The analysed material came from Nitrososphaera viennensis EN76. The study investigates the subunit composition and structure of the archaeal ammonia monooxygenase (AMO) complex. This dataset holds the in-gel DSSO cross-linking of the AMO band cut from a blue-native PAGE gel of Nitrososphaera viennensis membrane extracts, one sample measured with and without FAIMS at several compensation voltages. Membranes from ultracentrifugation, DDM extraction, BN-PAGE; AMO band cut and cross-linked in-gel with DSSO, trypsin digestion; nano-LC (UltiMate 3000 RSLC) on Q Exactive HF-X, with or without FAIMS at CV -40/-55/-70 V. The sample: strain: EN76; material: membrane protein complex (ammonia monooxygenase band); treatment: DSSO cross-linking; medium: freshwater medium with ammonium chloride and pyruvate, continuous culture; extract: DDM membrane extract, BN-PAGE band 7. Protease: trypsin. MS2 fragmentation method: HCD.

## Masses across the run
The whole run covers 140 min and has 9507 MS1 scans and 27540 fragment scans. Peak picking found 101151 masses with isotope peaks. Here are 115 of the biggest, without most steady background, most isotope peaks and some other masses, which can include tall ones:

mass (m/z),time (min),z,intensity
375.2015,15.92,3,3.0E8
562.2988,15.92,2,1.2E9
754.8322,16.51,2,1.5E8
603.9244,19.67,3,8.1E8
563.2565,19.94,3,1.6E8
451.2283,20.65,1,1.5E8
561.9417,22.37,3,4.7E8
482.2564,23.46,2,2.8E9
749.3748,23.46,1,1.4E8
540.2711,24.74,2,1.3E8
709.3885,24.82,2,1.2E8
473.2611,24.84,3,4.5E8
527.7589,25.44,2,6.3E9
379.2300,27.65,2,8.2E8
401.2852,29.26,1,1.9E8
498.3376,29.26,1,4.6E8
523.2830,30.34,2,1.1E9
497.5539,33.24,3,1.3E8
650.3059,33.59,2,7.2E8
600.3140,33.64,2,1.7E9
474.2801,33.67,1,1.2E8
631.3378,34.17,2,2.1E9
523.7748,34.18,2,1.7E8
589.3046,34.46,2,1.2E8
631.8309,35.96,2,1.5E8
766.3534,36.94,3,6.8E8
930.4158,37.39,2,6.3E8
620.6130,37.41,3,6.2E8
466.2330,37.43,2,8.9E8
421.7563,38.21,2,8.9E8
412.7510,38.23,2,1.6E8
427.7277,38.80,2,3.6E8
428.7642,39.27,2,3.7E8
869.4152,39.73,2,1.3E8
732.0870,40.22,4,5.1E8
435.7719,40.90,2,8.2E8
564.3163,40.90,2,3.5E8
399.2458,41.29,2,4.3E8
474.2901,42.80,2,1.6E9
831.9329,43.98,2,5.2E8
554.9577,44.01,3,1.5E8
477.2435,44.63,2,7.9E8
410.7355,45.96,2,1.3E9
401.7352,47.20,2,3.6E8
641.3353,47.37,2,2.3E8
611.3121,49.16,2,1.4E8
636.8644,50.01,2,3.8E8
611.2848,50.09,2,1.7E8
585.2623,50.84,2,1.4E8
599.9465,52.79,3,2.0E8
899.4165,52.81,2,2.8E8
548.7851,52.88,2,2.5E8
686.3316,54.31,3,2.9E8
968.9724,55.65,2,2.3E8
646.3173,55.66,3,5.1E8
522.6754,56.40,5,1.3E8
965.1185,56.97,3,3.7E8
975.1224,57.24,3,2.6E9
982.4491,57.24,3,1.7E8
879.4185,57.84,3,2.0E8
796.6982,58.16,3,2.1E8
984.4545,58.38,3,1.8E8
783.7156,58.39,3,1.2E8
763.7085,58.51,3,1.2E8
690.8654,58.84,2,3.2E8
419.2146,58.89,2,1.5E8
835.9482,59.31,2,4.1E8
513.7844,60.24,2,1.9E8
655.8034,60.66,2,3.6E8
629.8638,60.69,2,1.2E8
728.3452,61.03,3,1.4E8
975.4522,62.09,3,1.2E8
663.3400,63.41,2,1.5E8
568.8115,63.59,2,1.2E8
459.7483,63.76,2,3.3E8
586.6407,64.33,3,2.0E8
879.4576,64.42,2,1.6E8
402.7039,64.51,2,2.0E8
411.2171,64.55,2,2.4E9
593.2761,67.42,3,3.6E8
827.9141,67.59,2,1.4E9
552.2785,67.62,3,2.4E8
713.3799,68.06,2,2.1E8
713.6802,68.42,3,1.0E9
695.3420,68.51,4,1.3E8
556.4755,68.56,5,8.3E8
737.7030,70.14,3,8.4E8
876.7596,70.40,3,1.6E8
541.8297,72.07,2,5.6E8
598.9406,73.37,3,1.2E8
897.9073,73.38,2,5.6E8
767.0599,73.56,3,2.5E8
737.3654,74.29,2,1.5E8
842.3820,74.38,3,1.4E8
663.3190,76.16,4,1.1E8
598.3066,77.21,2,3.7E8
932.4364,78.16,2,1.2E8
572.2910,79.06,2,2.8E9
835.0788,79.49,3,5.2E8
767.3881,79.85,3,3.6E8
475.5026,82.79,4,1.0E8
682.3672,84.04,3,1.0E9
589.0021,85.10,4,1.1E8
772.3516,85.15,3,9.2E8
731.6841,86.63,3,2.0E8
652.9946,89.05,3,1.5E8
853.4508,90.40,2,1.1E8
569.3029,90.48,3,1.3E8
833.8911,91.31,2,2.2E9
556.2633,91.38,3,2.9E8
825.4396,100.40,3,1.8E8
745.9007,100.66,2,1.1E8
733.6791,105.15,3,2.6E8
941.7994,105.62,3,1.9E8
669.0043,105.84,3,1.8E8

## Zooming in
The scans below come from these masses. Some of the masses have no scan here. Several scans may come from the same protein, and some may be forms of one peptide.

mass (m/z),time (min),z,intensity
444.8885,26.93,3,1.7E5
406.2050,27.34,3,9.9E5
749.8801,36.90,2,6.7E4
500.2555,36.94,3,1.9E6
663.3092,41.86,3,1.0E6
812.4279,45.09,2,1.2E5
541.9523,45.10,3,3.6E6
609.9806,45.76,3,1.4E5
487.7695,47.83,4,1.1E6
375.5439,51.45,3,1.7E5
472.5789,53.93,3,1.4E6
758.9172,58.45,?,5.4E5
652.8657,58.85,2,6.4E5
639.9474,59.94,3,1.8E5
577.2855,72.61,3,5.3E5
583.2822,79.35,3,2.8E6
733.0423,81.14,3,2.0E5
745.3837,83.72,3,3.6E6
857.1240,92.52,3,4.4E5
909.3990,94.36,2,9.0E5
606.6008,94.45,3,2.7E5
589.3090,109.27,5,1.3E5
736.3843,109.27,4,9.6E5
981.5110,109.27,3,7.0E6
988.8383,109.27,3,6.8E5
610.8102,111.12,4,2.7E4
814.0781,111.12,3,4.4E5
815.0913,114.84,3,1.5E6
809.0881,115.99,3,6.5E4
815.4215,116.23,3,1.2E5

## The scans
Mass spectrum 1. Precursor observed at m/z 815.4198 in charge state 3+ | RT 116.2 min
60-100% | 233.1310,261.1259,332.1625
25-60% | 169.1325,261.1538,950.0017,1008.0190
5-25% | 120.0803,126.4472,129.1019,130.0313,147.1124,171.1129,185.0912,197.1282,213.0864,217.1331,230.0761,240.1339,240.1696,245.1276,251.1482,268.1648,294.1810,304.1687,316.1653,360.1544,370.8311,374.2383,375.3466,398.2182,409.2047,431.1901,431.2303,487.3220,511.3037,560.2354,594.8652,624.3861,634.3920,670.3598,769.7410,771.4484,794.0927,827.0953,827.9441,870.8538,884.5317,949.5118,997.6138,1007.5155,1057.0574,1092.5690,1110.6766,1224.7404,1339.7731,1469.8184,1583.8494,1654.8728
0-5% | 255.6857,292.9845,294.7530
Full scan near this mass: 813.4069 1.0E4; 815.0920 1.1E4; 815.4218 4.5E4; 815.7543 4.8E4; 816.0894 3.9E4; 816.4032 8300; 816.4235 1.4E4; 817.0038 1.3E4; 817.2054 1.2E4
ID: M[Oxidation]LAVDPFADEN[Deamidated]NLILHFLINK (good, 90%); else M[Oxidation]LAVDPFADENN[Deamidated]LILHFLINK (speculative, 5%)
Localization is not certain.
Protein: Peptidase (NVIE_000010, A0A060HLW8)
Ions assigned under the best match: 120.0803 is imm. F, 129.1019 is y1-H2O, 147.1124 is y1, 171.1129 is int(AV), 185.0912 is int(DP-CO), 197.1282 is b2-CH4SO, 213.0864 is int(DP), 217.1331 is int(PF-CO), 230.0761 is int(N[Deamidated]N), 233.1310 is a2, 245.1276 is int(PF), 251.1482 is int(LH), 261.1259 is b2, 261.1538 is y2, 268.1648 is b3-CH4SO, 304.1687 is a3, 316.1653 is int(PFA), 332.1625 is b3, 360.1544 is int(DPF), 374.2383 is y3, 398.2182 is int(LHF), 431.1901 is int(DPFA), 431.2303 is b4, 487.3220 is y4, 511.3037 is int(ILHF), 560.2354 is int(PFADE), 634.3920 is y5, 771.4484 is y6, 794.0927 is precursor-CH4SO^3+, 827.9441 is y14^2+, 884.5317 is y7, 950.0017 is y16^2+, 997.6138 is y8, 1007.5155 is y17^2+, 1008.0190 is y17^2+ 13C, 1057.0574 is y18^2+, 1224.7404 is y10, 1339.7731 is y11, 1583.8494 is y13, 1654.8728 is y14

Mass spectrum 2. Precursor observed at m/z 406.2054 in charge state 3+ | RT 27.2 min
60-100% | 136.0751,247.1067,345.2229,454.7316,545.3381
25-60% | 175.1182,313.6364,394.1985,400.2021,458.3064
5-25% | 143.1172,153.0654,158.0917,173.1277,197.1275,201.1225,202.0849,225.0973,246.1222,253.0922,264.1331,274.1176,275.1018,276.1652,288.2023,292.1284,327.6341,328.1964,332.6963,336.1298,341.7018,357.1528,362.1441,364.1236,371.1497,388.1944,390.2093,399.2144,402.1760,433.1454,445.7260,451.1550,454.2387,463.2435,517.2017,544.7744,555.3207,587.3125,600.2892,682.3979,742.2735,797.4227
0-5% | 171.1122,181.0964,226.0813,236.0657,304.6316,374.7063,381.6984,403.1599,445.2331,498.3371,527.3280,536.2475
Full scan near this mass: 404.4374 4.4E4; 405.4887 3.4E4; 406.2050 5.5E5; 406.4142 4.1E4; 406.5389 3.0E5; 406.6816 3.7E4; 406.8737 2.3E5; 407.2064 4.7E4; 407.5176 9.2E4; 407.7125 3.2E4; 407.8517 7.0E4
ID: QYQDHSIGIR (firm, 99%)
Protein: succinate dehydrogenase (sdhB, A0A060HCL0)
Ions assigned: 136.0751 is imm. Y, 143.1172 is int(IG-CO), 158.0917 is y1-NH3, 171.1122 is int(IG), 173.1277 is int(SI-CO), 175.1182 is y1, 201.1225 is int(SI), 225.0973 is int(HS), 253.0922 is int(DH), 264.1331 is a2, 274.1176 is b2-H2O, 275.1018 is b2-NH3, 288.2023 is y2, 292.1284 is b2, 327.6341 is b5-H2O^2+, 328.1964 is y3-NH3, 332.6963 is y6-H2O^2+, 341.7018 is y6^2+, 345.2229 is y3, 371.1497 is b6-H2O^2+, 390.2093 is y7-H2O^2+, 399.2144 is y7^2+, 400.2021 is precursor-H2O^3+, 402.1760 is b3-H2O, 403.1599 is b3-NH3, 454.2387 is y8-H2O^2+, 454.7316 is y8-NH3^2+, 458.3064 is y4, 463.2435 is y8^2+, 517.2017 is b4-H2O, 527.3280 is y5-H2O, 544.7744 is y9^2+, 545.3381 is y5, 682.3979 is y6, 742.2735 is b6-NH3, 797.4227 is y7

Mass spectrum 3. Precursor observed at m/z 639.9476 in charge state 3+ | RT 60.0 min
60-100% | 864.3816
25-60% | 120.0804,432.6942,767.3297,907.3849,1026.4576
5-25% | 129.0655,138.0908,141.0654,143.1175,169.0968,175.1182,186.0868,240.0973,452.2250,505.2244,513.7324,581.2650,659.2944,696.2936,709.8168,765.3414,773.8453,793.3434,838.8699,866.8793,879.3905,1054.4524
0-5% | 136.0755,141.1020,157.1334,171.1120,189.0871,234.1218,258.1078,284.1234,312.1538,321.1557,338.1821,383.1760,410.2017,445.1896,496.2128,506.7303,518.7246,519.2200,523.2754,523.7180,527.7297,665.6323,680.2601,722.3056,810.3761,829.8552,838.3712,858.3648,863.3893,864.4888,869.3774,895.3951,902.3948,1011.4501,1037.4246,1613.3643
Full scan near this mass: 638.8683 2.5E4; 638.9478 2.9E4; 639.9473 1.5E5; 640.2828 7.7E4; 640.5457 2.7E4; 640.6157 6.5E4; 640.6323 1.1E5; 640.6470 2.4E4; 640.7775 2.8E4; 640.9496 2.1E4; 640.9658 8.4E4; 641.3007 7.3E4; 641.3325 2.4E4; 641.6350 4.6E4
ID: unknown

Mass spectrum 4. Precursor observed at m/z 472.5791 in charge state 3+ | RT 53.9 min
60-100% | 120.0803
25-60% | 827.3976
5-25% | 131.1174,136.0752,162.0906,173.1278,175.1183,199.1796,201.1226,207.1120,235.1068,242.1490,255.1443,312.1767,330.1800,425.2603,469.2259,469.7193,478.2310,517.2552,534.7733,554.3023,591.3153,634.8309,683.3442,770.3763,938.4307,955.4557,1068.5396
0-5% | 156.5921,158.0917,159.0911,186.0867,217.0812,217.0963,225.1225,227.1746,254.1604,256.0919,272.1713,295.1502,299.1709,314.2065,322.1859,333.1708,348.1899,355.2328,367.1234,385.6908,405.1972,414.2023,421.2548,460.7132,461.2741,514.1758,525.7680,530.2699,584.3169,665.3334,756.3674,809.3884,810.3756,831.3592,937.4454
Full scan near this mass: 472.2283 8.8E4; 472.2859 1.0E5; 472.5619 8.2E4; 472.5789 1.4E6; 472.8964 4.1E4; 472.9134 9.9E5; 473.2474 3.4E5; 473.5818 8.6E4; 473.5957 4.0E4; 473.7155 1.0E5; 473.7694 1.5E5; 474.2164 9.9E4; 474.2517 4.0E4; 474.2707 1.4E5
ID: FSILQGSEEIHR (firm, 99%)
Protein: Putative transcriptional regulator TrmB (NVIE_000920, A0A060HF82)
Ions assigned: 120.0803 is imm. F, 156.5921 is y2^2+, 158.0917 is y1-NH3, 173.1278 is int(SI-CO), 175.1183 is y1, 186.0867 is int(QG), 199.1796 is int(IL-CO), 201.1226 is int(SI), 207.1120 is a2, 217.0812 is int(SE), 217.0963 is b2-H2O, 227.1746 is int(IL), 235.1068 is b2, 242.1490 is int(LQ), 295.1502 is y2-NH3, 299.1709 is int(LQG), 312.1767 is y2, 314.2065 is int(SIL), 330.1800 is b3-H2O, 333.1708 is y5-H2O^2+, 348.1899 is b3, 355.2328 is int(ILQ), 385.6908 is y6^2+, 405.1972 is y7-H2O^2+, 414.2023 is y7^2+, 425.2603 is y3, 461.2741 is b4, 469.2259 is y8-H2O^2+, 469.7193 is y8-NH3^2+, 478.2310 is y8^2+, 525.7680 is y9-H2O^2+, 534.7733 is y9^2+, 554.3023 is y4, 591.3153 is y10^2+, 634.8309 is y11^2+, 665.3334 is y5-H2O, 683.3442 is y5, 770.3763 is y6, 809.3884 is y7-H2O, 810.3756 is y7-NH3, 827.3976 is y7, 937.4454 is y8-H2O, 938.4307 is y8-NH3, 955.4557 is y8, 1068.5396 is y9

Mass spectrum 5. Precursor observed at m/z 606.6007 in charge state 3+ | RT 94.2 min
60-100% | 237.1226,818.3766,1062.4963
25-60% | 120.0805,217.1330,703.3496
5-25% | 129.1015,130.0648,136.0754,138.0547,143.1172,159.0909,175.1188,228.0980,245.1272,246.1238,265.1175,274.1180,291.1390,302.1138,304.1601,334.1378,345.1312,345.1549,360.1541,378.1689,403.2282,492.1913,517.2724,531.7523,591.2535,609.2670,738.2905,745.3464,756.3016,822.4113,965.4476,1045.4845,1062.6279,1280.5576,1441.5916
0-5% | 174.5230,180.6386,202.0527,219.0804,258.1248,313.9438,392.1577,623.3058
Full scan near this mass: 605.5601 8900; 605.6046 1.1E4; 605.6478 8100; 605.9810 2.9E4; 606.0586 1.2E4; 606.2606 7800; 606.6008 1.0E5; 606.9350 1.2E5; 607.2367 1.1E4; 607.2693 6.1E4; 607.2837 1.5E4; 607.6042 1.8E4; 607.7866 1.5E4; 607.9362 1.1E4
ID: TYSWAM[Oxidation]PFDWNVER (firm, 99%)
Protein: Peptidase (NVIE_000010, A0A060HLW8)
Ions assigned: 120.0805 is imm. F, 136.0754 is imm. Y, 159.0909 is imm. W, 175.1188 is y1, 217.1330 is int(PF-CO), 219.0804 is int(AM[Oxidation]), 237.1226 is a2, 245.1272 is int(PF), 246.1238 is int(SW-CO), 258.1248 is int(WA), 265.1175 is b2, 274.1180 is int(SW), 302.1138 is int(DW), 304.1601 is y2, 334.1378 is b3-H2O, 345.1549 is int(SWA), 360.1541 is int(PFD), 403.2282 is y3, 492.1913 is int(SWAM[Oxidation]), 517.2724 is y4, 531.7523 is y8^2+, 591.2535 is b5-H2O, 609.2670 is b5, 703.3496 is y5, 738.2905 is b6-H2O, 756.3016 is b6, 818.3766 is y6, 965.4476 is y7, 1062.4963 is y8, 1280.5576 is y10

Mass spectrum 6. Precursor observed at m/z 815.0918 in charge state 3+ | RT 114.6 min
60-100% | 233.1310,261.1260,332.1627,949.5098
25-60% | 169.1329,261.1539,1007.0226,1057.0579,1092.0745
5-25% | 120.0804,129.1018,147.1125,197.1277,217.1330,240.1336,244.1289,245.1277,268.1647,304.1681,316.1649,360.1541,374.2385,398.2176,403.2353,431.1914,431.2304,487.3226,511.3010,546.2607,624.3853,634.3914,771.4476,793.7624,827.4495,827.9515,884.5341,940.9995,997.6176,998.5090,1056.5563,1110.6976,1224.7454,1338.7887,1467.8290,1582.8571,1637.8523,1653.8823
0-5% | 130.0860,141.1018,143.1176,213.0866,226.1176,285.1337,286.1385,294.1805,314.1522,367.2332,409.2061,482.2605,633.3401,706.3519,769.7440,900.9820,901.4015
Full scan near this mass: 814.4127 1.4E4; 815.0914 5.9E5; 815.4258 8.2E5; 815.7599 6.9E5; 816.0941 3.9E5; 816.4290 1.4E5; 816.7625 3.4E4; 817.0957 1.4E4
Relative to scan 1, this peptide measures about 0.98 Da lighter. Shared peaks include scan 1's y2, y3, y4, y5, y6, y7, y8 and y10. Shifted by that mass, divided by the ion's charge: that scan's y11 to 1338.7887, y13 to 1582.8571, y14 to 1653.8823, y14^2+ to 827.4495, y16^2+ to 949.5098.
ID: M[Oxidation]LAVDPFADENNLILHFLINK (firm, 99%)
Protein: Peptidase (NVIE_000010, A0A060HLW8)
Ions assigned: 120.0804 is imm. F, 129.1018 is y1-H2O, 130.0860 is y1-NH3, 147.1125 is y1, 197.1277 is b2-CH4SO, 213.0866 is int(DP), 217.1330 is int(PF-CO), 233.1310 is a2, 244.1289 is y2-NH3, 245.1277 is int(PF), 261.1260 is b2, 261.1539 is y2, 268.1647 is b3-CH4SO, 285.1337 is int(HF), 286.1385 is int(AVD), 304.1681 is a3, 314.1522 is b3-H2O, 316.1649 is int(PFA), 332.1627 is b3, 360.1541 is int(DPF), 367.2332 is b4-CH4SO, 374.2385 is y3, 398.2176 is int(LHF), 403.2353 is a4, 431.1914 is int(DPFA), 431.2304 is b4, 482.2605 is b5-CH4SO, 487.3226 is y4, 511.3010 is int(ILHF), 546.2607 is b5, 634.3914 is y5, 771.4476 is y6, 793.7624 is precursor-CH4SO^3+, 827.4495 is y14^2+, 827.9515 is y14^2+ 13C, 884.5341 is y7, 900.9820 is y15^2+, 940.9995 is y16-NH3^2+, 949.5098 is y16^2+, 997.6176 is y8, 998.5090 is y17-NH3^2+, 1007.0226 is y17^2+, 1056.5563 is y18^2+, 1057.0579 is y18^2+ 13C, 1110.6976 is y9, 1224.7454 is y10, 1338.7887 is y11, 1467.8290 is y12, 1582.8571 is y13, 1653.8823 is y14

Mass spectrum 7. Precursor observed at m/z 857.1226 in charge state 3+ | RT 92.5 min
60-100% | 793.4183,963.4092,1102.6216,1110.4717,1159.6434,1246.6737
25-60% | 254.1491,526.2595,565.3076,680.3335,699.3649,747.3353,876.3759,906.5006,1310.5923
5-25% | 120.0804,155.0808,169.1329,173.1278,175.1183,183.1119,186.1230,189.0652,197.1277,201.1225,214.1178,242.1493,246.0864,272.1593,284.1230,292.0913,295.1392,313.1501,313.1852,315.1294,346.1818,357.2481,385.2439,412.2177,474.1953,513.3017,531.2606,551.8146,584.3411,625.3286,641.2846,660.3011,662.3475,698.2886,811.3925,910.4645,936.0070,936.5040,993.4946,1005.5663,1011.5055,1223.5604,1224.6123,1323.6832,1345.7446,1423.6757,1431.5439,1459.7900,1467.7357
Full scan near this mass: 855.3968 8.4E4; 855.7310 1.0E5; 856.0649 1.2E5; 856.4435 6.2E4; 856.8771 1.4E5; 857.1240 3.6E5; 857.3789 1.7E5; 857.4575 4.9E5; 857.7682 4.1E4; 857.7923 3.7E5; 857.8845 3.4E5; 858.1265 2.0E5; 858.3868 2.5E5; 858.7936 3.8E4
ID: LSALQADPGGTVNVSGPVLLDGGLYR (firm, 99%)
Protein: Peptidase (NVIE_000010, A0A060HLW8)
Ions assigned: 155.0808 is int(PG), 169.1329 is int(PV-CO), 173.1278 is a2, 175.1183 is y1, 183.1119 is b2-H2O, 186.1230 is int(VN-CO), 197.1277 is int(PV), 201.1225 is b2, 214.1178 is int(VN), 242.1493 is int(LQ), 254.1491 is b3-H2O, 272.1593 is b3, 284.1230 is int(ADP), 313.1501 is int(PGGT), 313.1852 is int(ALQ), 315.1294 is int(QAD), 357.2481 is a4, 385.2439 is b4, 412.2177 is int(PGGTV), 513.3017 is b5, 526.2595 is int(PGGTVN), 551.8146 is y10^2+, 565.3076 is y5, 584.3411 is b6, 680.3335 is y6, 699.3649 is b7, 793.4183 is y7, 906.5006 is y8, 910.4645 is b10, 936.0070 is y19^2+, 936.5040 is y19^2+ 13C, 993.4946 is b11-H2O, 1005.5663 is y9, 1011.5055 is b11, 1102.6216 is y10, 1159.6434 is y11, 1224.6123 is b13, 1246.6737 is y12, 1323.6832 is b14, 1345.7446 is y13, 1459.7900 is y14, 1467.7357 is b16

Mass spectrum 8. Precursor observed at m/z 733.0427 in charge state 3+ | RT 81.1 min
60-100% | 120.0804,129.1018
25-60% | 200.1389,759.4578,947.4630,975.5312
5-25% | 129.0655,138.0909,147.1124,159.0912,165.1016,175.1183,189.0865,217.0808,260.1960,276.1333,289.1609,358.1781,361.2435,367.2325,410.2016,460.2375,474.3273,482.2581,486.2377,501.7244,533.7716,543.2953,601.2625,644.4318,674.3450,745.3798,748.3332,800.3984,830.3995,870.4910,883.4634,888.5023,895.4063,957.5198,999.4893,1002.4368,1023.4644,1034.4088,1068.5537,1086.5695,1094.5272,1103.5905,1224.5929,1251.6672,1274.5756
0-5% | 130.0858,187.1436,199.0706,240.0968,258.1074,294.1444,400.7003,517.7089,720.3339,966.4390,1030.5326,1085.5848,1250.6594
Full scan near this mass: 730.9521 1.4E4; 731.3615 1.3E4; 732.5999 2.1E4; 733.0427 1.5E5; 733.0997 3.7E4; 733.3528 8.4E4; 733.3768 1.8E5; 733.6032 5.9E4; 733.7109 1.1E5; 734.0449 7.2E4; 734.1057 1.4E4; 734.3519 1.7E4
ID: AKPLM[Oxidation]QDFFQSEN[Deamidated]GLLTLK (good, 95%)
Protein: Peptidase (NVIE_000010, A0A060HLW8)
Ions assigned: 120.0804 is imm. F, 129.1018 is y1-H2O, 130.0858 is y1-NH3, 147.1124 is y1, 189.0865 is int(SE-CO), 199.0706 is int(SE-H2O), 200.1389 is b2, 217.0808 is int(SE), 260.1960 is y2, 276.1333 is int(FQ), 358.1781 is int(PLM[Oxidation]), 361.2435 is y3, 400.7003 is b7^2+, 474.3273 is y4, 486.2377 is int(PLM[Oxidation]Q), 543.2953 is y10-H2O^2+, 601.2625 is int(PLM[Oxidation]QD), 644.4318 is y6, 748.3332 is int(PLM[Oxidation]QDF), 759.4578 is y7, 800.3984 is b7, 870.4910 is y8-H2O, 883.4634 is b8-CH4SO, 888.5023 is y8, 947.4630 is b8, 957.5198 is y9-H2O, 975.5312 is y9, 999.4893 is y17^2+, 1030.5326 is b9-CH4SO, 1085.5848 is y10-H2O, 1086.5695 is y10-NH3, 1094.5272 is b9, 1103.5905 is y10, 1250.6594 is y11, 1251.6672 is y11 13C

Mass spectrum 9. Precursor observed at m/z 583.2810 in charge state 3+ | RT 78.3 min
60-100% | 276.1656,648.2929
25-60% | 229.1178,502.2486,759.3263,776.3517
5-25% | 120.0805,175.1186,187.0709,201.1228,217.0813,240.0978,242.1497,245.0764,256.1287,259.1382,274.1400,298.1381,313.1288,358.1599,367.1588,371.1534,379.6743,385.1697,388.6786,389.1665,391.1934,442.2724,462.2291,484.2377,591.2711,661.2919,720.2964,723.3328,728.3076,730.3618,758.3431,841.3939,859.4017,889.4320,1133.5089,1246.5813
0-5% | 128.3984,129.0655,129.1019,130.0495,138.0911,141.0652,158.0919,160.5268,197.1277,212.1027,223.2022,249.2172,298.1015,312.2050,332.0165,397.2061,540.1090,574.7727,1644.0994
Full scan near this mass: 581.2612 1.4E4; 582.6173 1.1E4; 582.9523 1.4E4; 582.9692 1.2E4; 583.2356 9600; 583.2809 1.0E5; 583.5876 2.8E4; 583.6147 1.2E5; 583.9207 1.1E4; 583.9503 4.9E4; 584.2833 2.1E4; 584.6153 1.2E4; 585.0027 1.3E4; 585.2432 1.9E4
ID: IDSSVIDELQGEADTR (firm, 99%)
Protein: Uncharacterized protein (NVIE_003980, A0A060HLY3)
Ions assigned: 158.0919 is y1-NH3, 175.1186 is y1, 187.0709 is int(GE), 201.1228 is a2, 217.0813 is int(DT), 229.1178 is b2, 242.1497 is int(LQ), 245.0764 is int(DE), 256.1287 is int(SSV-H2O), 259.1382 is y2-NH3, 274.1400 is int(SSV), 276.1656 is y2, 298.1381 is b3-H2O, 358.1599 is int(IDE), 379.6743 is y7-H2O^2+, 385.1697 is b4-H2O, 388.6786 is y7^2+, 389.1665 is int(DSSV), 391.1934 is y3, 462.2291 is y4, 484.2377 is b5-H2O, 502.2486 is b5, 591.2711 is y5, 648.2929 is y6, 730.3618 is b7, 758.3431 is y7-H2O, 759.3263 is y7-NH3, 776.3517 is y7, 841.3939 is b8-H2O, 859.4017 is b8, 889.4320 is y8, 1133.5089 is y10, 1246.5813 is y11

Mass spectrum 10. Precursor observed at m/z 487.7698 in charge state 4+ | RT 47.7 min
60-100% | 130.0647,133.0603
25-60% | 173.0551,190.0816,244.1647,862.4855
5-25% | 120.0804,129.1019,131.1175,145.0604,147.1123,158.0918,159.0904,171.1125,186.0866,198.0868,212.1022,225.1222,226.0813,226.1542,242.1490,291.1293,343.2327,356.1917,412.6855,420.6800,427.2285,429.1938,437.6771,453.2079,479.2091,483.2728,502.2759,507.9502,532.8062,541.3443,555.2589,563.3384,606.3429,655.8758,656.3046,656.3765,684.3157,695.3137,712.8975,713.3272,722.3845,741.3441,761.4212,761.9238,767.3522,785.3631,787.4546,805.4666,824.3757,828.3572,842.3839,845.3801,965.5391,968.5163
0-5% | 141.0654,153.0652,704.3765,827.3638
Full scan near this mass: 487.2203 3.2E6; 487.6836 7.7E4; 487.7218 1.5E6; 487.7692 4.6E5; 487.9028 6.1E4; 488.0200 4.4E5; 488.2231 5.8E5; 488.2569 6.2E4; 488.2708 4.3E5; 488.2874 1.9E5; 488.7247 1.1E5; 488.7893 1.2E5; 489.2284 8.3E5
ID: IQNAPNVFVHEEVKVPK (firm, 99%)
Protein: Peptidase (NVIE_000010, A0A060HLW8)
Ions assigned: 120.0804 is imm. F, 129.1019 is y1-H2O, 147.1123 is y1, 225.1222 is b2-NH3, 226.1542 is y2-H2O, 242.1490 is b2, 244.1647 is y2, 343.2327 is y3, 356.1917 is b3, 427.2285 is b4, 483.2728 is y8^2+, 507.9502 is y13^3+, 532.8062 is y9^2+, 606.3429 is y10^2+, 655.8758 is y11^2+, 656.3765 is y11^2+ 13C, 704.3765 is y12-NH3^2+, 712.8975 is y12^2+, 761.4212 is y13^2+, 761.9238 is y13^2+ 13C, 965.5391 is y8

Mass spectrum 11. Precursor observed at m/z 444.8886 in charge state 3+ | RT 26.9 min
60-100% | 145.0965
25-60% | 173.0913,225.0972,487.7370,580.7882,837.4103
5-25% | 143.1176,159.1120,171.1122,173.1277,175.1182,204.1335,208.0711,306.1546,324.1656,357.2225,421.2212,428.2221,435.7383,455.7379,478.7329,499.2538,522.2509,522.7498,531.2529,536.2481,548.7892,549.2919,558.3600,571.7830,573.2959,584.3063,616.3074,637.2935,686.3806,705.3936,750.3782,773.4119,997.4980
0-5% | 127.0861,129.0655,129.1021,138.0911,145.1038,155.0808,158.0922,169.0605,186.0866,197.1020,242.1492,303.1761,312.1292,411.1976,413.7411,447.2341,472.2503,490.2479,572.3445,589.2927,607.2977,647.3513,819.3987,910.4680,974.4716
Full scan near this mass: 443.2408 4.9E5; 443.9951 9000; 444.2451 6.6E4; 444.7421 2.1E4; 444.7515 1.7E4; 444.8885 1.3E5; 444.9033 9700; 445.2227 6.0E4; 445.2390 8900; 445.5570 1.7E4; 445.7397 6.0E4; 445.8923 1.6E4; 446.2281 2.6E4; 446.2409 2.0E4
ID: TAVSHSLTDM[Oxidation]VR (firm, 99%)
Protein: Uncharacterized protein (NVIE_013310, A0A060HJ66)
Ions assigned: 143.1176 is int(AV-CO), 145.0965 is a2, 155.0808 is b2-H2O, 158.0922 is y1-NH3, 171.1122 is int(AV), 173.0913 is b2, 175.1182 is y1, 197.1020 is int(SH-CO), 225.0972 is int(SH), 306.1546 is int(VSH-H2O), 312.1292 is int(SHS), 324.1656 is int(VSH), 357.2225 is y3-CH4SO, 411.1976 is int(VSHS), 421.2212 is y3, 455.7379 is y8-CH4SO^2+, 472.2503 is y4-CH4SO, 478.7329 is y8-H2O^2+, 487.7370 is y8^2+, 499.2538 is y9-CH4SO^2+, 522.2509 is y9-H2O^2+, 522.7498 is y9-H2O^2+ 13C, 531.2529 is y9^2+, 536.2481 is y4, 548.7892 is y10-CH4SO^2+, 549.2919 is y10-CH4SO^2+ 13C, 571.7830 is y10-H2O^2+, 573.2959 is y5-CH4SO, 580.7882 is y10^2+, 584.3063 is y11-CH4SO^2+, 607.2977 is y11-H2O^2+, 616.3074 is y11^2+, 637.2935 is y5, 686.3806 is y6-CH4SO, 750.3782 is y6, 773.4119 is y7-CH4SO, 819.3987 is y7-H2O, 837.4103 is y7, 910.4680 is y8-CH4SO, 974.4716 is y8, 997.4980 is y9-CH4SO

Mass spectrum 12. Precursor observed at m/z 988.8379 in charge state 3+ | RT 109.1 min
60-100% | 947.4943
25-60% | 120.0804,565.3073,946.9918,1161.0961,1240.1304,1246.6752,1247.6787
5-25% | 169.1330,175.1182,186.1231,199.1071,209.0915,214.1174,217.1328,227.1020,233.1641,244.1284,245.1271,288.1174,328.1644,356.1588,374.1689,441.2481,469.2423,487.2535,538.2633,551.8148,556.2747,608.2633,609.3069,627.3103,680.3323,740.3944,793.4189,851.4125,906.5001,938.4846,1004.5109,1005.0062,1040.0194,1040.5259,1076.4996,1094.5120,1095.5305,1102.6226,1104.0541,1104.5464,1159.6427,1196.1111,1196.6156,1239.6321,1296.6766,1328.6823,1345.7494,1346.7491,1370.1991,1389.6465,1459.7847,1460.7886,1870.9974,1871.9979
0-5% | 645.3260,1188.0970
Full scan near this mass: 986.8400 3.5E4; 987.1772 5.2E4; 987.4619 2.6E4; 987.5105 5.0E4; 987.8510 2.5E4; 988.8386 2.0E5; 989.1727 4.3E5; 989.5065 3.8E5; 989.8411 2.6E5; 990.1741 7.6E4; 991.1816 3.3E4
Against scan 7, this peptide measures about 395.15 Da heavier. Recurring here: scan 7's y7, y8, y10, y10^2+, y11, y12, y13 and y14. Shifted by that mass: that scan's b7 to 1094.5120 (b10 here).
ID: EPFLSALQADPGGTVNVSGPVLLDGGLYR with a sodium ion in place of a proton (+21.982 Da) (unlocalised) (good, 90%)
Protein: Peptidase (NVIE_000010, A0A060HLW8)
Ions assigned: 120.0804 is imm. F, 175.1182 is y1, 186.1231 is int(VN-CO), 199.1071 is a2, 209.0915 is b2-H2O, 214.1174 is int(VN), 217.1328 is int(PF-CO), 227.1020 is b2, 244.1284 is int(VSG), 245.1271 is int(PF), 356.1588 is b3-H2O, 374.1689 is b3, 469.2423 is b4-H2O, 487.2535 is b4, 551.8148 is y10^2+, 556.2747 is b5-H2O, 565.3073 is y5, 627.3103 is b6-H2O, 645.3260 is b6, 680.3323 is y6, 740.3944 is b7-H2O, 793.4189 is y7, 906.5001 is y8, 1004.5109 is y20^2+, 1005.0062 is y20^2+ 13C, 1040.0194 is y21^2+, 1076.4996 is b10-H2O, 1094.5120 is b10, 1095.5305 is y22-NH3^2+, 1102.6226 is y10, 1104.0541 is y22^2+, 1159.6427 is y11, 1196.1111 is y24^2+, 1239.6321 is y25^2+, 1246.6752 is y12, 1247.6787 is y12 13C, 1345.7494 is y13, 1346.7491 is y13 13C, 1459.7847 is y14, 1460.7886 is y14 13C, 1870.9974 is y19

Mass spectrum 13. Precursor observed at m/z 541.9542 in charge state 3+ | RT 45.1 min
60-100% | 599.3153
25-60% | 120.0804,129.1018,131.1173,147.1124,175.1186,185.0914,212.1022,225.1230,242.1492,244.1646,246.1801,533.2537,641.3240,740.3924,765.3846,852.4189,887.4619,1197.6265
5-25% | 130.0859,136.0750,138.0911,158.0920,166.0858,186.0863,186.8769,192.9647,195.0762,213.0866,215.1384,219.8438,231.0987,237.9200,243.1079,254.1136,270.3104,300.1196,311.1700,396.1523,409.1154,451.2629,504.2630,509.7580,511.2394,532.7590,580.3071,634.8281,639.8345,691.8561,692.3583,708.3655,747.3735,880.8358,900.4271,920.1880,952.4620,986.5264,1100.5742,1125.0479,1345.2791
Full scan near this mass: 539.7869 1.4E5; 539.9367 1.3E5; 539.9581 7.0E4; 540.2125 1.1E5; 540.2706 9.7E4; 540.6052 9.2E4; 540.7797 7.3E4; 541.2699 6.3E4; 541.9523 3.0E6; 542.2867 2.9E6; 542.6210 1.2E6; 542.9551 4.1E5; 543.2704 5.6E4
Against scan 10, the neutral mass is about 324.21 Da lighter. Recurring here: scan 10's b2 and y1. Shifted by that mass, divided by the ion's charge: that scan's y8 to 641.3240 (y5 here), y13^2+ to 599.3153 (y10^2+ here).
ID: IQNAPNVFVHEEVK (firm, 99%)
Protein: Peptidase (NVIE_000010, A0A060HLW8)
Ions assigned: 120.0804 is imm. F, 129.1018 is y1-H2O, 130.0859 is y1-NH3, 147.1124 is y1, 158.0920 is int(NA-CO), 186.0863 is int(NA), 212.1022 is int(PN), 225.1230 is b2-NH3, 242.1492 is b2, 243.1079 is int(QN), 246.1801 is y2, 311.1700 is int(PNV), 396.1523 is int(HEE), 504.2630 is y4, 599.3153 is y10^2+, 634.8281 is y11^2+, 641.3240 is y5, 691.8561 is y12^2+, 692.3583 is y12^2+ 13C, 740.3924 is y6, 747.3735 is y13-NH3^2+, 887.4619 is y7, 986.5264 is y8, 1100.5742 is y9, 1197.6265 is y10

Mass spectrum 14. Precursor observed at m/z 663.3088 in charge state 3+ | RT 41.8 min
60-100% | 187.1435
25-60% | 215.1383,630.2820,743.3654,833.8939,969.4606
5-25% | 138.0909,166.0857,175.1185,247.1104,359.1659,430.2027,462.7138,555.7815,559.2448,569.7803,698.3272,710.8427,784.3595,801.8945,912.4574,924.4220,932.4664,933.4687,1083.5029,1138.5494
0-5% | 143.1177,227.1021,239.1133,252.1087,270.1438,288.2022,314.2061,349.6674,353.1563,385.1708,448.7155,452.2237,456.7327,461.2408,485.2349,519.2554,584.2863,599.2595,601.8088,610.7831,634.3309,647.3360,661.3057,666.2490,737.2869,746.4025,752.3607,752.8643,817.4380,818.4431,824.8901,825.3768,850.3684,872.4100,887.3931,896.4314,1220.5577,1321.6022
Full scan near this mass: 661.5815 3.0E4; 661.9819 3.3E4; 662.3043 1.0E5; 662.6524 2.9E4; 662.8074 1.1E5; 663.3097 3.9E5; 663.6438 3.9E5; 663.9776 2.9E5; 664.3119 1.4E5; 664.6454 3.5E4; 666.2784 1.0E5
ID: no confident match

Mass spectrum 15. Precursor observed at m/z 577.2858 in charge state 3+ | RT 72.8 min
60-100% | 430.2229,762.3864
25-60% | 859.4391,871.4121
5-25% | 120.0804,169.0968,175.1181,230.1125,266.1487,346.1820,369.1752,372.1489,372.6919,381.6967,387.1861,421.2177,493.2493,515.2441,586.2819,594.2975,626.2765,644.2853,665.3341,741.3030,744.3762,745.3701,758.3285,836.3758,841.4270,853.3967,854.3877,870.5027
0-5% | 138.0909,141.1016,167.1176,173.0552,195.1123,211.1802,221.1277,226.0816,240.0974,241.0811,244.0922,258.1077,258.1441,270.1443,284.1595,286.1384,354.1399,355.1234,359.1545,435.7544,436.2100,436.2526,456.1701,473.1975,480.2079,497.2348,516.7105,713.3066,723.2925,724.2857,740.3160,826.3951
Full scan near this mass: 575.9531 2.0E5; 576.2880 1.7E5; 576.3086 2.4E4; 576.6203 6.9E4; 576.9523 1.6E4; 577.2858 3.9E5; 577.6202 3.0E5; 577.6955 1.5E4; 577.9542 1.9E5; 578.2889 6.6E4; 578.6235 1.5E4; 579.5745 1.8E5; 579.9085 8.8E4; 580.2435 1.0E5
ID: DGLTQENLPPATFGNR (firm, 99%)
Protein: Peptidase (NVIE_000010, A0A060HLW8)
Ions assigned: 120.0804 is imm. F, 141.1016 is int(PA-CO), 167.1176 is int(PP-CO), 169.0968 is int(PA), 173.0552 is b2, 175.1181 is y1, 195.1123 is int(PP), 226.0816 is int(EN-H2O), 230.1125 is int(TQ), 240.0974 is int(QE-H2O), 244.0922 is int(EN), 258.1077 is int(QE), 258.1441 is a3, 266.1487 is int(PPA), 270.1443 is int(PAT), 286.1384 is b3, 346.1820 is y3, 354.1399 is int(QEN-H2O), 359.1545 is int(TQE), 369.1752 is b4-H2O, 372.1489 is int(QEN), 372.6919 is y7-H2O^2+, 381.6967 is y7^2+, 387.1861 is b4, 421.2177 is y8-H2O^2+, 430.2229 is y8^2+, 473.1975 is int(TQEN), 493.2493 is y4, 497.2348 is b5-H2O, 515.2441 is b5, 594.2975 is y5, 626.2765 is b6-H2O, 644.2853 is b6, 665.3341 is y6, 740.3160 is b7-H2O, 741.3030 is b7-NH3, 744.3762 is y7-H2O, 758.3285 is b7, 762.3864 is y7, 841.4270 is y8-H2O, 853.3967 is b8-H2O, 854.3877 is b8-NH3, 859.4391 is y8, 871.4121 is b8

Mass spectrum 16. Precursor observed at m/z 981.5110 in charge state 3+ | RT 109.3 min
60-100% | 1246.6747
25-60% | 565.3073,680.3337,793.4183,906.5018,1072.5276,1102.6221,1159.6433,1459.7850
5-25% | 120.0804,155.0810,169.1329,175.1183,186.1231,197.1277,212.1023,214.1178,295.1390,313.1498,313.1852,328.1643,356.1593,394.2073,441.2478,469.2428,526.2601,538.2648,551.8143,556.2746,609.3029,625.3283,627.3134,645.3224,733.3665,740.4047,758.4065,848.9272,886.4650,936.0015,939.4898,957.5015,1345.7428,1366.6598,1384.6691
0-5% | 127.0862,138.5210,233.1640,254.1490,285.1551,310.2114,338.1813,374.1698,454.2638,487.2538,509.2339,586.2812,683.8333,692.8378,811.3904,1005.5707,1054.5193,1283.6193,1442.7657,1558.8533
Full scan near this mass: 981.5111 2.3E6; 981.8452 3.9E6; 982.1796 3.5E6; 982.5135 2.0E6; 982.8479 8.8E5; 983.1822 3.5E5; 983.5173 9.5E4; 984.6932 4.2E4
Relative to scan 12, the neutral mass is about 21.98 Da lighter. The peaks in common include scan 12's y7, y8, y10, y10^2+, y11, y12, y13 and y14. Shifted by that mass: that scan's b10 to 1072.5276.
ID: EPFLSALQADPGGTVNVSGPVLLDGGLYR (firm, 99%)
Protein: Peptidase (NVIE_000010, A0A060HLW8)
Ions assigned: 120.0804 is imm. F, 127.0862 is int(PG-CO), 155.0810 is int(PG), 169.1329 is int(PV-CO), 175.1183 is y1, 186.1231 is int(VN-CO), 197.1277 is int(PV), 212.1023 is int(PGG), 214.1178 is int(VN), 254.1490 is int(GPV), 310.2114 is int(PVL), 313.1498 is int(PGGT), 313.1852 is int(ALQ), 338.1813 is y2, 356.1593 is b3-H2O, 374.1698 is b3, 469.2428 is b4-H2O, 487.2538 is b4, 526.2601 is int(PGGTVN), 551.8143 is y10^2+, 556.2746 is b5-H2O, 565.3073 is y5, 627.3134 is b6-H2O, 645.3224 is b6, 680.3337 is y6, 758.4065 is b7, 793.4183 is y7, 886.4650 is b8, 906.5018 is y8, 936.0015 is y19^2+, 939.4898 is b9-H2O, 957.5015 is b9, 1005.5707 is y9, 1054.5193 is b10-H2O, 1072.5276 is b10, 1102.6221 is y10, 1159.6433 is y11, 1246.6747 is y12, 1283.6193 is b13, 1345.7428 is y13, 1366.6598 is b14-H2O, 1384.6691 is b14, 1442.7657 is y14-NH3, 1459.7850 is y14, 1558.8533 is y15

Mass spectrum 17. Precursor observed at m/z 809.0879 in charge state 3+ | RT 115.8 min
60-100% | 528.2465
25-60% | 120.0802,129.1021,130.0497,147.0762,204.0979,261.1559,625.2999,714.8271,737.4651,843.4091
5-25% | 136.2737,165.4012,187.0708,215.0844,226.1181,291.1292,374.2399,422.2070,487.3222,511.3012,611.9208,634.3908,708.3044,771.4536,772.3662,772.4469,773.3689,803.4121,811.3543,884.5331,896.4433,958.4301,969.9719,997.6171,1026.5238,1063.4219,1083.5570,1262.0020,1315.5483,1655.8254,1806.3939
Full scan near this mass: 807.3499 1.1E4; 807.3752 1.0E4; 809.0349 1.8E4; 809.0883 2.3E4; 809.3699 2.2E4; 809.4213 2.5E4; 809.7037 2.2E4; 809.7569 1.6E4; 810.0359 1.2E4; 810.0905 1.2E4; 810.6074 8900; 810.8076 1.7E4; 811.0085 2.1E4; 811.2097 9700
Relative to scan 6, this peptide measures about 18.01 Da lighter. Recurring here: that scan's y2, y3, y4, y5, y6, y7 and y8. Moved by the same mass: scan 6's b5 to 528.2465.
ID: M[Oxidation]LAVD[Dehydrated]PFADENNLILHFLINK (fair, 75%); else something unlisted (speculative, 25%)
Protein: Peptidase (NVIE_000010, A0A060HLW8), if the peptide is right
Ions assigned: 120.0802 is imm. F, 129.1021 is y1-H2O, 187.0708 is int(AD), 261.1559 is y2, 374.2399 is y3, 487.3222 is y4, 511.3012 is int(ILHF), 528.2465 is b5, 625.2999 is b6, 634.3908 is y5, 771.4536 is y6, 772.3662 is b7, 803.4121 is precursor-NH3^3+, 843.4091 is b8, 884.5331 is y7, 896.4433 is b16^2+, 958.4301 is b9, 969.9719 is b17^2+, 997.6171 is y8, 1026.5238 is b18^2+, 1315.5483 is b12

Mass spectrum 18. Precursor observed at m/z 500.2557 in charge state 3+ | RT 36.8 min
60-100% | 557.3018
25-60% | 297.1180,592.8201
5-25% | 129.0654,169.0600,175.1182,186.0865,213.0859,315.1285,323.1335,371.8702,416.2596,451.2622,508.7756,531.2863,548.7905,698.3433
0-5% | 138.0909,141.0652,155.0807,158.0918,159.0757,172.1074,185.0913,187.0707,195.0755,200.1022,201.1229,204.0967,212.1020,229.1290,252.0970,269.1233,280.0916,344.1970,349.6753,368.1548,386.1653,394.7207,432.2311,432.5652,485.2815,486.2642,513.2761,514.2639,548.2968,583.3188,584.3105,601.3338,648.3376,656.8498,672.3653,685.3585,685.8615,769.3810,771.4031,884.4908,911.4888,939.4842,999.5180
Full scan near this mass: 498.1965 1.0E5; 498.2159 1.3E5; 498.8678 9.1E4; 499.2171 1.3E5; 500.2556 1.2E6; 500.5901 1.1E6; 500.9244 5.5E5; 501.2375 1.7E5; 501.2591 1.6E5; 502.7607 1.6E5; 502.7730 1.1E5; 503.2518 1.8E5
ID: EGQAPDLTRN[Deamidated]GIAR (firm, 98%)
Protein: Peptidase (NVIE_000010, A0A060HLW8)
Ions assigned: 158.0918 is y1-NH3, 159.0757 is a2, 169.0600 is b2-H2O, 172.1074 is int(QA-CO), 175.1182 is y1, 185.0913 is int(PD-CO), 186.0865 is int(GQ), 187.0707 is b2, 200.1022 is int(QA), 213.0859 is int(PD), 229.1290 is y2-NH3, 297.1180 is b3-H2O, 315.1285 is b3, 344.1970 is y6^2+, 368.1548 is b4-H2O, 386.1653 is b4, 394.7207 is y7^2+, 416.2596 is y4, 451.2622 is y8^2+, 486.2642 is int(DLTR), 508.7756 is y9^2+, 514.2639 is y5-NH3, 531.2863 is y5, 548.2968 is y10-H2O^2+, 548.7905 is y10-NH3^2+, 557.3018 is y10^2+, 583.3188 is int(PDLTR), 584.3105 is y11-NH3^2+, 592.8201 is y11^2+, 648.3376 is y12-NH3^2+, 656.8498 is y12^2+, 685.3585 is y13^2+, 685.8615 is y13^2+ 13C, 698.3433 is int(PDLTRN[Deamidated]), 771.4031 is y7-NH3, 884.4908 is y8-NH3, 999.5180 is y9-NH3

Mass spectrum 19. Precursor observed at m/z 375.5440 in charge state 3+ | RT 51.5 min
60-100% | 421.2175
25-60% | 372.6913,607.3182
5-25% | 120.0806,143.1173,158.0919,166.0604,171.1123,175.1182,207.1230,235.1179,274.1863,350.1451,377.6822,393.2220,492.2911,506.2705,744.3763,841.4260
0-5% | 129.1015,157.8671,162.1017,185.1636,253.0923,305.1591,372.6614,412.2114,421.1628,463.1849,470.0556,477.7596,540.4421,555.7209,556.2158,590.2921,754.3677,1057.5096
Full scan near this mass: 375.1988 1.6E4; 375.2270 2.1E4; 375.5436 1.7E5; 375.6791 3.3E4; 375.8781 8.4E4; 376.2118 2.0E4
ID: LGIPHDVAFR (firm, 99%)
Protein: Putative asparagine synthetase [glutamine-hydrolyzing] (asn1, A0A060HP50)
Ions assigned: 120.0806 is imm. F, 143.1173 is a2, 158.0919 is y1-NH3, 171.1123 is b2, 175.1182 is y1, 207.1230 is int(PH-CO), 235.1179 is int(PH), 253.0923 is int(HD), 305.1591 is y2-NH3, 350.1451 is int(PHD), 372.6913 is y6^2+, 393.2220 is y3, 412.2114 is y7-H2O^2+, 421.2175 is y7^2+, 477.7596 is y8^2+, 492.2911 is y4, 506.2705 is y9^2+, 590.2921 is y5-NH3, 607.3182 is y5, 744.3763 is y6, 841.4260 is y7

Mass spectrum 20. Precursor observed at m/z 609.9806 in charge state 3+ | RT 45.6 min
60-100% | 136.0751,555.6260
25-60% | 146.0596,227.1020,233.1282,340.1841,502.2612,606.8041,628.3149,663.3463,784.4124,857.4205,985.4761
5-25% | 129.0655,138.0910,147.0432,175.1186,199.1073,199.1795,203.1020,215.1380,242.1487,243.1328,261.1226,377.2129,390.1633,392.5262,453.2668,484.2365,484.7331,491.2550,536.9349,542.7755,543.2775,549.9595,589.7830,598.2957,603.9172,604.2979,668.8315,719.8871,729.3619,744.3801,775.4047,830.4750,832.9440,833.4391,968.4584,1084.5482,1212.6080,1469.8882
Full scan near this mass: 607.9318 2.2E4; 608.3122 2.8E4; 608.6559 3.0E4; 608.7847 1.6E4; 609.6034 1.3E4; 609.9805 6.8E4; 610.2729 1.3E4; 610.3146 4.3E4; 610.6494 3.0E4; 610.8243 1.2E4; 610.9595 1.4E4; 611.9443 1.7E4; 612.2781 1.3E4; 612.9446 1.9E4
ID: YPELIQVQQTHNTTR (firm, 99%)
Protein: Glycosyltransferase 2-like domain-containing protein (NVIE_016690, A0A060HRZ9)
Ions assigned: 136.0751 is imm. Y, 175.1186 is y1, 199.1073 is int(PE-CO), 203.1020 is int(TT), 215.1380 is int(EL-CO), 227.1020 is int(PE), 233.1282 is a2, 242.1487 is int(IQ), 243.1328 is int(EL), 261.1226 is b2, 340.1841 is int(PEL), 377.2129 is y3, 390.1633 is b3, 453.2668 is int(PELI), 484.2365 is y8-H2O^2+, 484.7331 is y8-NH3^2+, 491.2550 is y4, 542.7755 is y9^2+, 543.2775 is y9^2+ 13C, 555.6260 is y14^3+, 598.2957 is y10-NH3^2+, 604.2979 is precursor-NH3^3+, 606.8041 is y10^2+, 628.3149 is y5, 663.3463 is y11^2+, 719.8871 is y12^2+, 729.3619 is y6, 775.4047 is y13-H2O^2+, 784.4124 is y13^2+, 832.9440 is y14^2+, 833.4391 is y14^2+ 13C, 857.4205 is y7, 968.4584 is y8-NH3, 985.4761 is y8, 1084.5482 is y9, 1212.6080 is y10

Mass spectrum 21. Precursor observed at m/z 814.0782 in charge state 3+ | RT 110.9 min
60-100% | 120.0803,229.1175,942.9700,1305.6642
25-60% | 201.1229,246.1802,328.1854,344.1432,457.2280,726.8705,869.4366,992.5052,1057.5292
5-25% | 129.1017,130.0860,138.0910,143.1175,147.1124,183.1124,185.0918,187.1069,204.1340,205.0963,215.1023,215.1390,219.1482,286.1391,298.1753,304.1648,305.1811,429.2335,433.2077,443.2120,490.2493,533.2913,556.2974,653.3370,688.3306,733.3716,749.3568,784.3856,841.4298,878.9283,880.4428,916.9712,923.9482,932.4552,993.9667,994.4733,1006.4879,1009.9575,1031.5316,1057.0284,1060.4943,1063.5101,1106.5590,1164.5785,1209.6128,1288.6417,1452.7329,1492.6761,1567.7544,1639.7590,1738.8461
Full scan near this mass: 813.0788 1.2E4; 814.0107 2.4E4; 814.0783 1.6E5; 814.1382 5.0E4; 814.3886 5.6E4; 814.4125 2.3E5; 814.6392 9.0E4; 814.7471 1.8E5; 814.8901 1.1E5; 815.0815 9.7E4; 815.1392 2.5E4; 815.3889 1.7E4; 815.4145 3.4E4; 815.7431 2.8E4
ID: IDVEVFGIDFPTNIFKDEDVK (firm, 99%)
Protein: Peptidase (NVIE_000010, A0A060HLW8)
Ions assigned: 120.0803 is imm. F, 129.1017 is y1-H2O, 130.0860 is y1-NH3, 147.1124 is y1, 187.1069 is int(DV-CO), 201.1229 is a2, 205.0963 is int(FG), 215.1023 is int(DV), 229.1175 is b2, 246.1802 is y2, 286.1391 is int(GID), 304.1648 is int(VFG), 328.1854 is b3, 344.1432 is int(DVE), 429.2335 is a4, 433.2077 is int(EVFG), 443.2120 is int(DVEV), 457.2280 is b4, 490.2493 is y4, 556.2974 is b5, 653.3370 is y11^2+, 726.8705 is y12^2+, 733.3716 is y6, 784.3856 is y13^2+, 869.4366 is y15^2+, 880.4428 is y7, 942.9700 is y16^2+, 992.5052 is y17^2+, 1057.0284 is y18^2+, 1106.5590 is y19^2+, 1288.6417 is y11-NH3, 1305.6642 is y11, 1452.7329 is y12, 1567.7544 is y13

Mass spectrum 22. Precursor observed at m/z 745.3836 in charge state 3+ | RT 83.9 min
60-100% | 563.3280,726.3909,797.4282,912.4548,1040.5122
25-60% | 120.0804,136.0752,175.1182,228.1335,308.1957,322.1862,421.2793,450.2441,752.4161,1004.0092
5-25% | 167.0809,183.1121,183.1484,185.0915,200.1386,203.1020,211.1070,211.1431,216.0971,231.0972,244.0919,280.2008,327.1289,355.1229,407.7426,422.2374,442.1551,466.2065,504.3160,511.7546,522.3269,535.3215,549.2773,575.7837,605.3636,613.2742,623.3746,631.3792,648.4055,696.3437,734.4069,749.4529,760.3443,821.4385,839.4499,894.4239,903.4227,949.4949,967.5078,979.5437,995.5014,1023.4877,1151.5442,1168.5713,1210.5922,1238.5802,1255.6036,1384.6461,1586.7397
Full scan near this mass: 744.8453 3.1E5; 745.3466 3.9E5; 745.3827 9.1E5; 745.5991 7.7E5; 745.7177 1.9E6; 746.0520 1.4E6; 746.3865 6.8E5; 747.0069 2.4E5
ID: INPPILTTESQQDAYLQFR (firm, 99%)
Protein: Peptidase (NVIE_000010, A0A060HLW8)
Ions assigned: 120.0804 is imm. F, 136.0752 is imm. Y, 175.1182 is y1, 183.1484 is int(PI-CO), 185.0915 is int(TT-H2O), 200.1386 is a2, 203.1020 is int(TT), 211.1070 is b2-NH3, 211.1431 is int(PI), 216.0971 is int(SQ), 228.1335 is b2, 231.0972 is int(TE), 244.0919 is int(QD), 308.1957 is int(PPI), 322.1862 is y2, 421.2793 is int(PPIL), 422.2374 is b4, 450.2441 is y3, 511.7546 is y8-H2O^2+, 522.3269 is int(PPILT), 535.3215 is b5, 563.3280 is y4, 575.7837 is y9-H2O^2+, 623.3746 is int(PPILTT), 631.3792 is b6-NH3, 648.4055 is b6, 726.3909 is y5, 749.4529 is b7, 797.4282 is y6, 912.4548 is y7, 979.5437 is b9, 995.5014 is y17-NH3^2+, 1004.0092 is y17^2+, 1023.4877 is y8-NH3, 1040.5122 is y8, 1151.5442 is y9-NH3, 1168.5713 is y9, 1238.5802 is y10-NH3, 1255.6036 is y10, 1384.6461 is y11, 1586.7397 is y13

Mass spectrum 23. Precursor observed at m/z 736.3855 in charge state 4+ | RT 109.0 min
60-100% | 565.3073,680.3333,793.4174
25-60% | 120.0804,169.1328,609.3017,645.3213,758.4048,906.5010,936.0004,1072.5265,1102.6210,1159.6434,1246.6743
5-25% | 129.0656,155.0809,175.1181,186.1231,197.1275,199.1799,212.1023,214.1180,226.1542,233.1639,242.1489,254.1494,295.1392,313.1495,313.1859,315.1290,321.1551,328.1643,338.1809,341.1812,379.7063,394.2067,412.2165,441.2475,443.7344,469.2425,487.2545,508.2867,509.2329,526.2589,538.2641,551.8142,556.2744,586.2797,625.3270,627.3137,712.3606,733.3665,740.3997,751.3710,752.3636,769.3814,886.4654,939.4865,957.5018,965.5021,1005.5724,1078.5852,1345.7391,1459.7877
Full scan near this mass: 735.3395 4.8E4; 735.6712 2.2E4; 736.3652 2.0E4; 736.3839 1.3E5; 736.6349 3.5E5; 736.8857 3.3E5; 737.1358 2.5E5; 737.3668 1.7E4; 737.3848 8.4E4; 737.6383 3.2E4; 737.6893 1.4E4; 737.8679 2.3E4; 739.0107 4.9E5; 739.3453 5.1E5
The same neutral mass as scan 16, at another charge and at about the same time. The peaks in common include scan 16's y9, y10, y10^2+, y11, y12, y13, y14 and y19^2+.
ID: EPFLSALQADPGGTVNVSGPVLLDGGLYR (firm, 99%)
Protein: Peptidase (NVIE_000010, A0A060HLW8)
Ions assigned: 120.0804 is imm. F, 155.0809 is int(PG), 169.1328 is int(PV-CO), 175.1181 is y1, 186.1231 is int(VN-CO), 197.1275 is int(PV), 212.1023 is int(PGG), 214.1180 is int(VN), 242.1489 is int(LQ), 254.1494 is int(GPV), 313.1495 is int(PGGT), 313.1859 is int(ALQ), 315.1290 is int(QAD), 321.1551 is y2-NH3, 338.1809 is y2, 341.1812 is int(VSGP), 412.2165 is int(PGGTV), 469.2425 is b4-H2O, 487.2545 is b4, 508.2867 is y4, 526.2589 is int(PGGTVN), 551.8142 is y10^2+, 556.2744 is b5-H2O, 565.3073 is y5, 627.3137 is b6-H2O, 645.3213 is b6, 680.3333 is y6, 740.3997 is b7-H2O, 758.4048 is b7, 793.4174 is y7, 886.4654 is b8, 906.5010 is y8, 936.0004 is y19^2+, 939.4865 is b9-H2O, 957.5018 is b9, 1005.5724 is y9, 1072.5265 is b10, 1102.6210 is y10, 1159.6434 is y11, 1246.6743 is y12, 1345.7391 is y13, 1459.7877 is y14

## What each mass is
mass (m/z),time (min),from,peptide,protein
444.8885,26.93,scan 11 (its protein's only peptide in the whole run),TAVSHSLTDM[Oxidation]VR,Uncharacterized protein (A0A060HJ66) (rests on one peptide)
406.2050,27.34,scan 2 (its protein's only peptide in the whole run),QYQDHSIGIR,sdhB (rests on one peptide)
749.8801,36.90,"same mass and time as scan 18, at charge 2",EGQAPDLTRN[Deamidated]GIAR,Peptidase (A0A060HLW8)
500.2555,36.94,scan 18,EGQAPDLTRN[Deamidated]GIAR,Peptidase (A0A060HLW8)
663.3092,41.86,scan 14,unassigned,-
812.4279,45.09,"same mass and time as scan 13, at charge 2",IQNAPNVFVHEEVK,Peptidase (A0A060HLW8)
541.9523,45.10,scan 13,IQNAPNVFVHEEVK,Peptidase (A0A060HLW8)
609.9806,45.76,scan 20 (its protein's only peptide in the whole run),YPELIQVQQTHNTTR,Glycosyltransferase 2-like domain-containing protein (A0A060HRZ9) (rests on one peptide)
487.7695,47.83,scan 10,IQNAPNVFVHEEVKVPK,Peptidase (A0A060HLW8)
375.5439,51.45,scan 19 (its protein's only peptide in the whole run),LGIPHDVAFR,asn1 (rests on one peptide)
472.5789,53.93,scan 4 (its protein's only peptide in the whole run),FSILQGSEEIHR,Putative transcriptional regulator TrmB (A0A060HF82) (rests on one peptide)
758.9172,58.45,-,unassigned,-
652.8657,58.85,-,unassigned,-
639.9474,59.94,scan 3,unassigned,-
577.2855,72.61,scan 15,DGLTQENLPPATFGNR,Peptidase (A0A060HLW8)
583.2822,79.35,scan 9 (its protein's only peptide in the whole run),IDSSVIDELQGEADTR,Uncharacterized protein (A0A060HLY3) (rests on one peptide)
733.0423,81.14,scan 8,AKPLM[Oxidation]QDFFQSEN[Deamidated]GLLTLK,Peptidase (A0A060HLW8)
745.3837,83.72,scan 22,INPPILTTESQQDAYLQFR,Peptidase (A0A060HLW8)
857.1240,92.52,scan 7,LSALQADPGGTVNVSGPVLLDGGLYR,Peptidase (A0A060HLW8)
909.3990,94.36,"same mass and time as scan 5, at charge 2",TYSWAM[Oxidation]PFDWNVER,Peptidase (A0A060HLW8)
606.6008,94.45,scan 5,TYSWAM[Oxidation]PFDWNVER,Peptidase (A0A060HLW8)
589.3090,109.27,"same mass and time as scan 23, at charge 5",EPFLSALQADPGGTVNVSGPVLLDGGLYR,Peptidase (A0A060HLW8)
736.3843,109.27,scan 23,EPFLSALQADPGGTVNVSGPVLLDGGLYR,Peptidase (A0A060HLW8)
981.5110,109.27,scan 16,EPFLSALQADPGGTVNVSGPVLLDGGLYR,Peptidase (A0A060HLW8)
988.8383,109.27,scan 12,"EPFLSALQADPGGTVNVSGPVLLDGGLYR, carrying a sodium ion in place of a proton (+21.982 Da) at an undetermined site",Peptidase (A0A060HLW8)
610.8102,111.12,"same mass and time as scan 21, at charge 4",IDVEVFGIDFPTNIFKDEDVK,Peptidase (A0A060HLW8)
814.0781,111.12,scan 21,IDVEVFGIDFPTNIFKDEDVK,Peptidase (A0A060HLW8)
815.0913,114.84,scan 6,M[Oxidation]LAVDPFADENNLILHFLINK,Peptidase (A0A060HLW8)
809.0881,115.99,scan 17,M[Oxidation]LAVD[Dehydrated]PFADENNLILHFLINK (uncertain),"Peptidase (A0A060HLW8), if the peptide is right"
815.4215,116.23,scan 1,M[Oxidation]LAVDPFADEN[Deamidated]NLILHFLINK (site uncertain),Peptidase (A0A060HLW8)

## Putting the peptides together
- Scans 1, 5, 6, 7, 8, 10, 12, 13, 15, 16, 18, 21, 22 and 23: 11 peptides of Peptidase (NVIE_000010, A0A060HLW8). These scans cover residues 31-46, 54-72, 99-117, 132-181, 227-257, 281-301 and 431-444 of its 479 residues. Scan 17 may belong here too.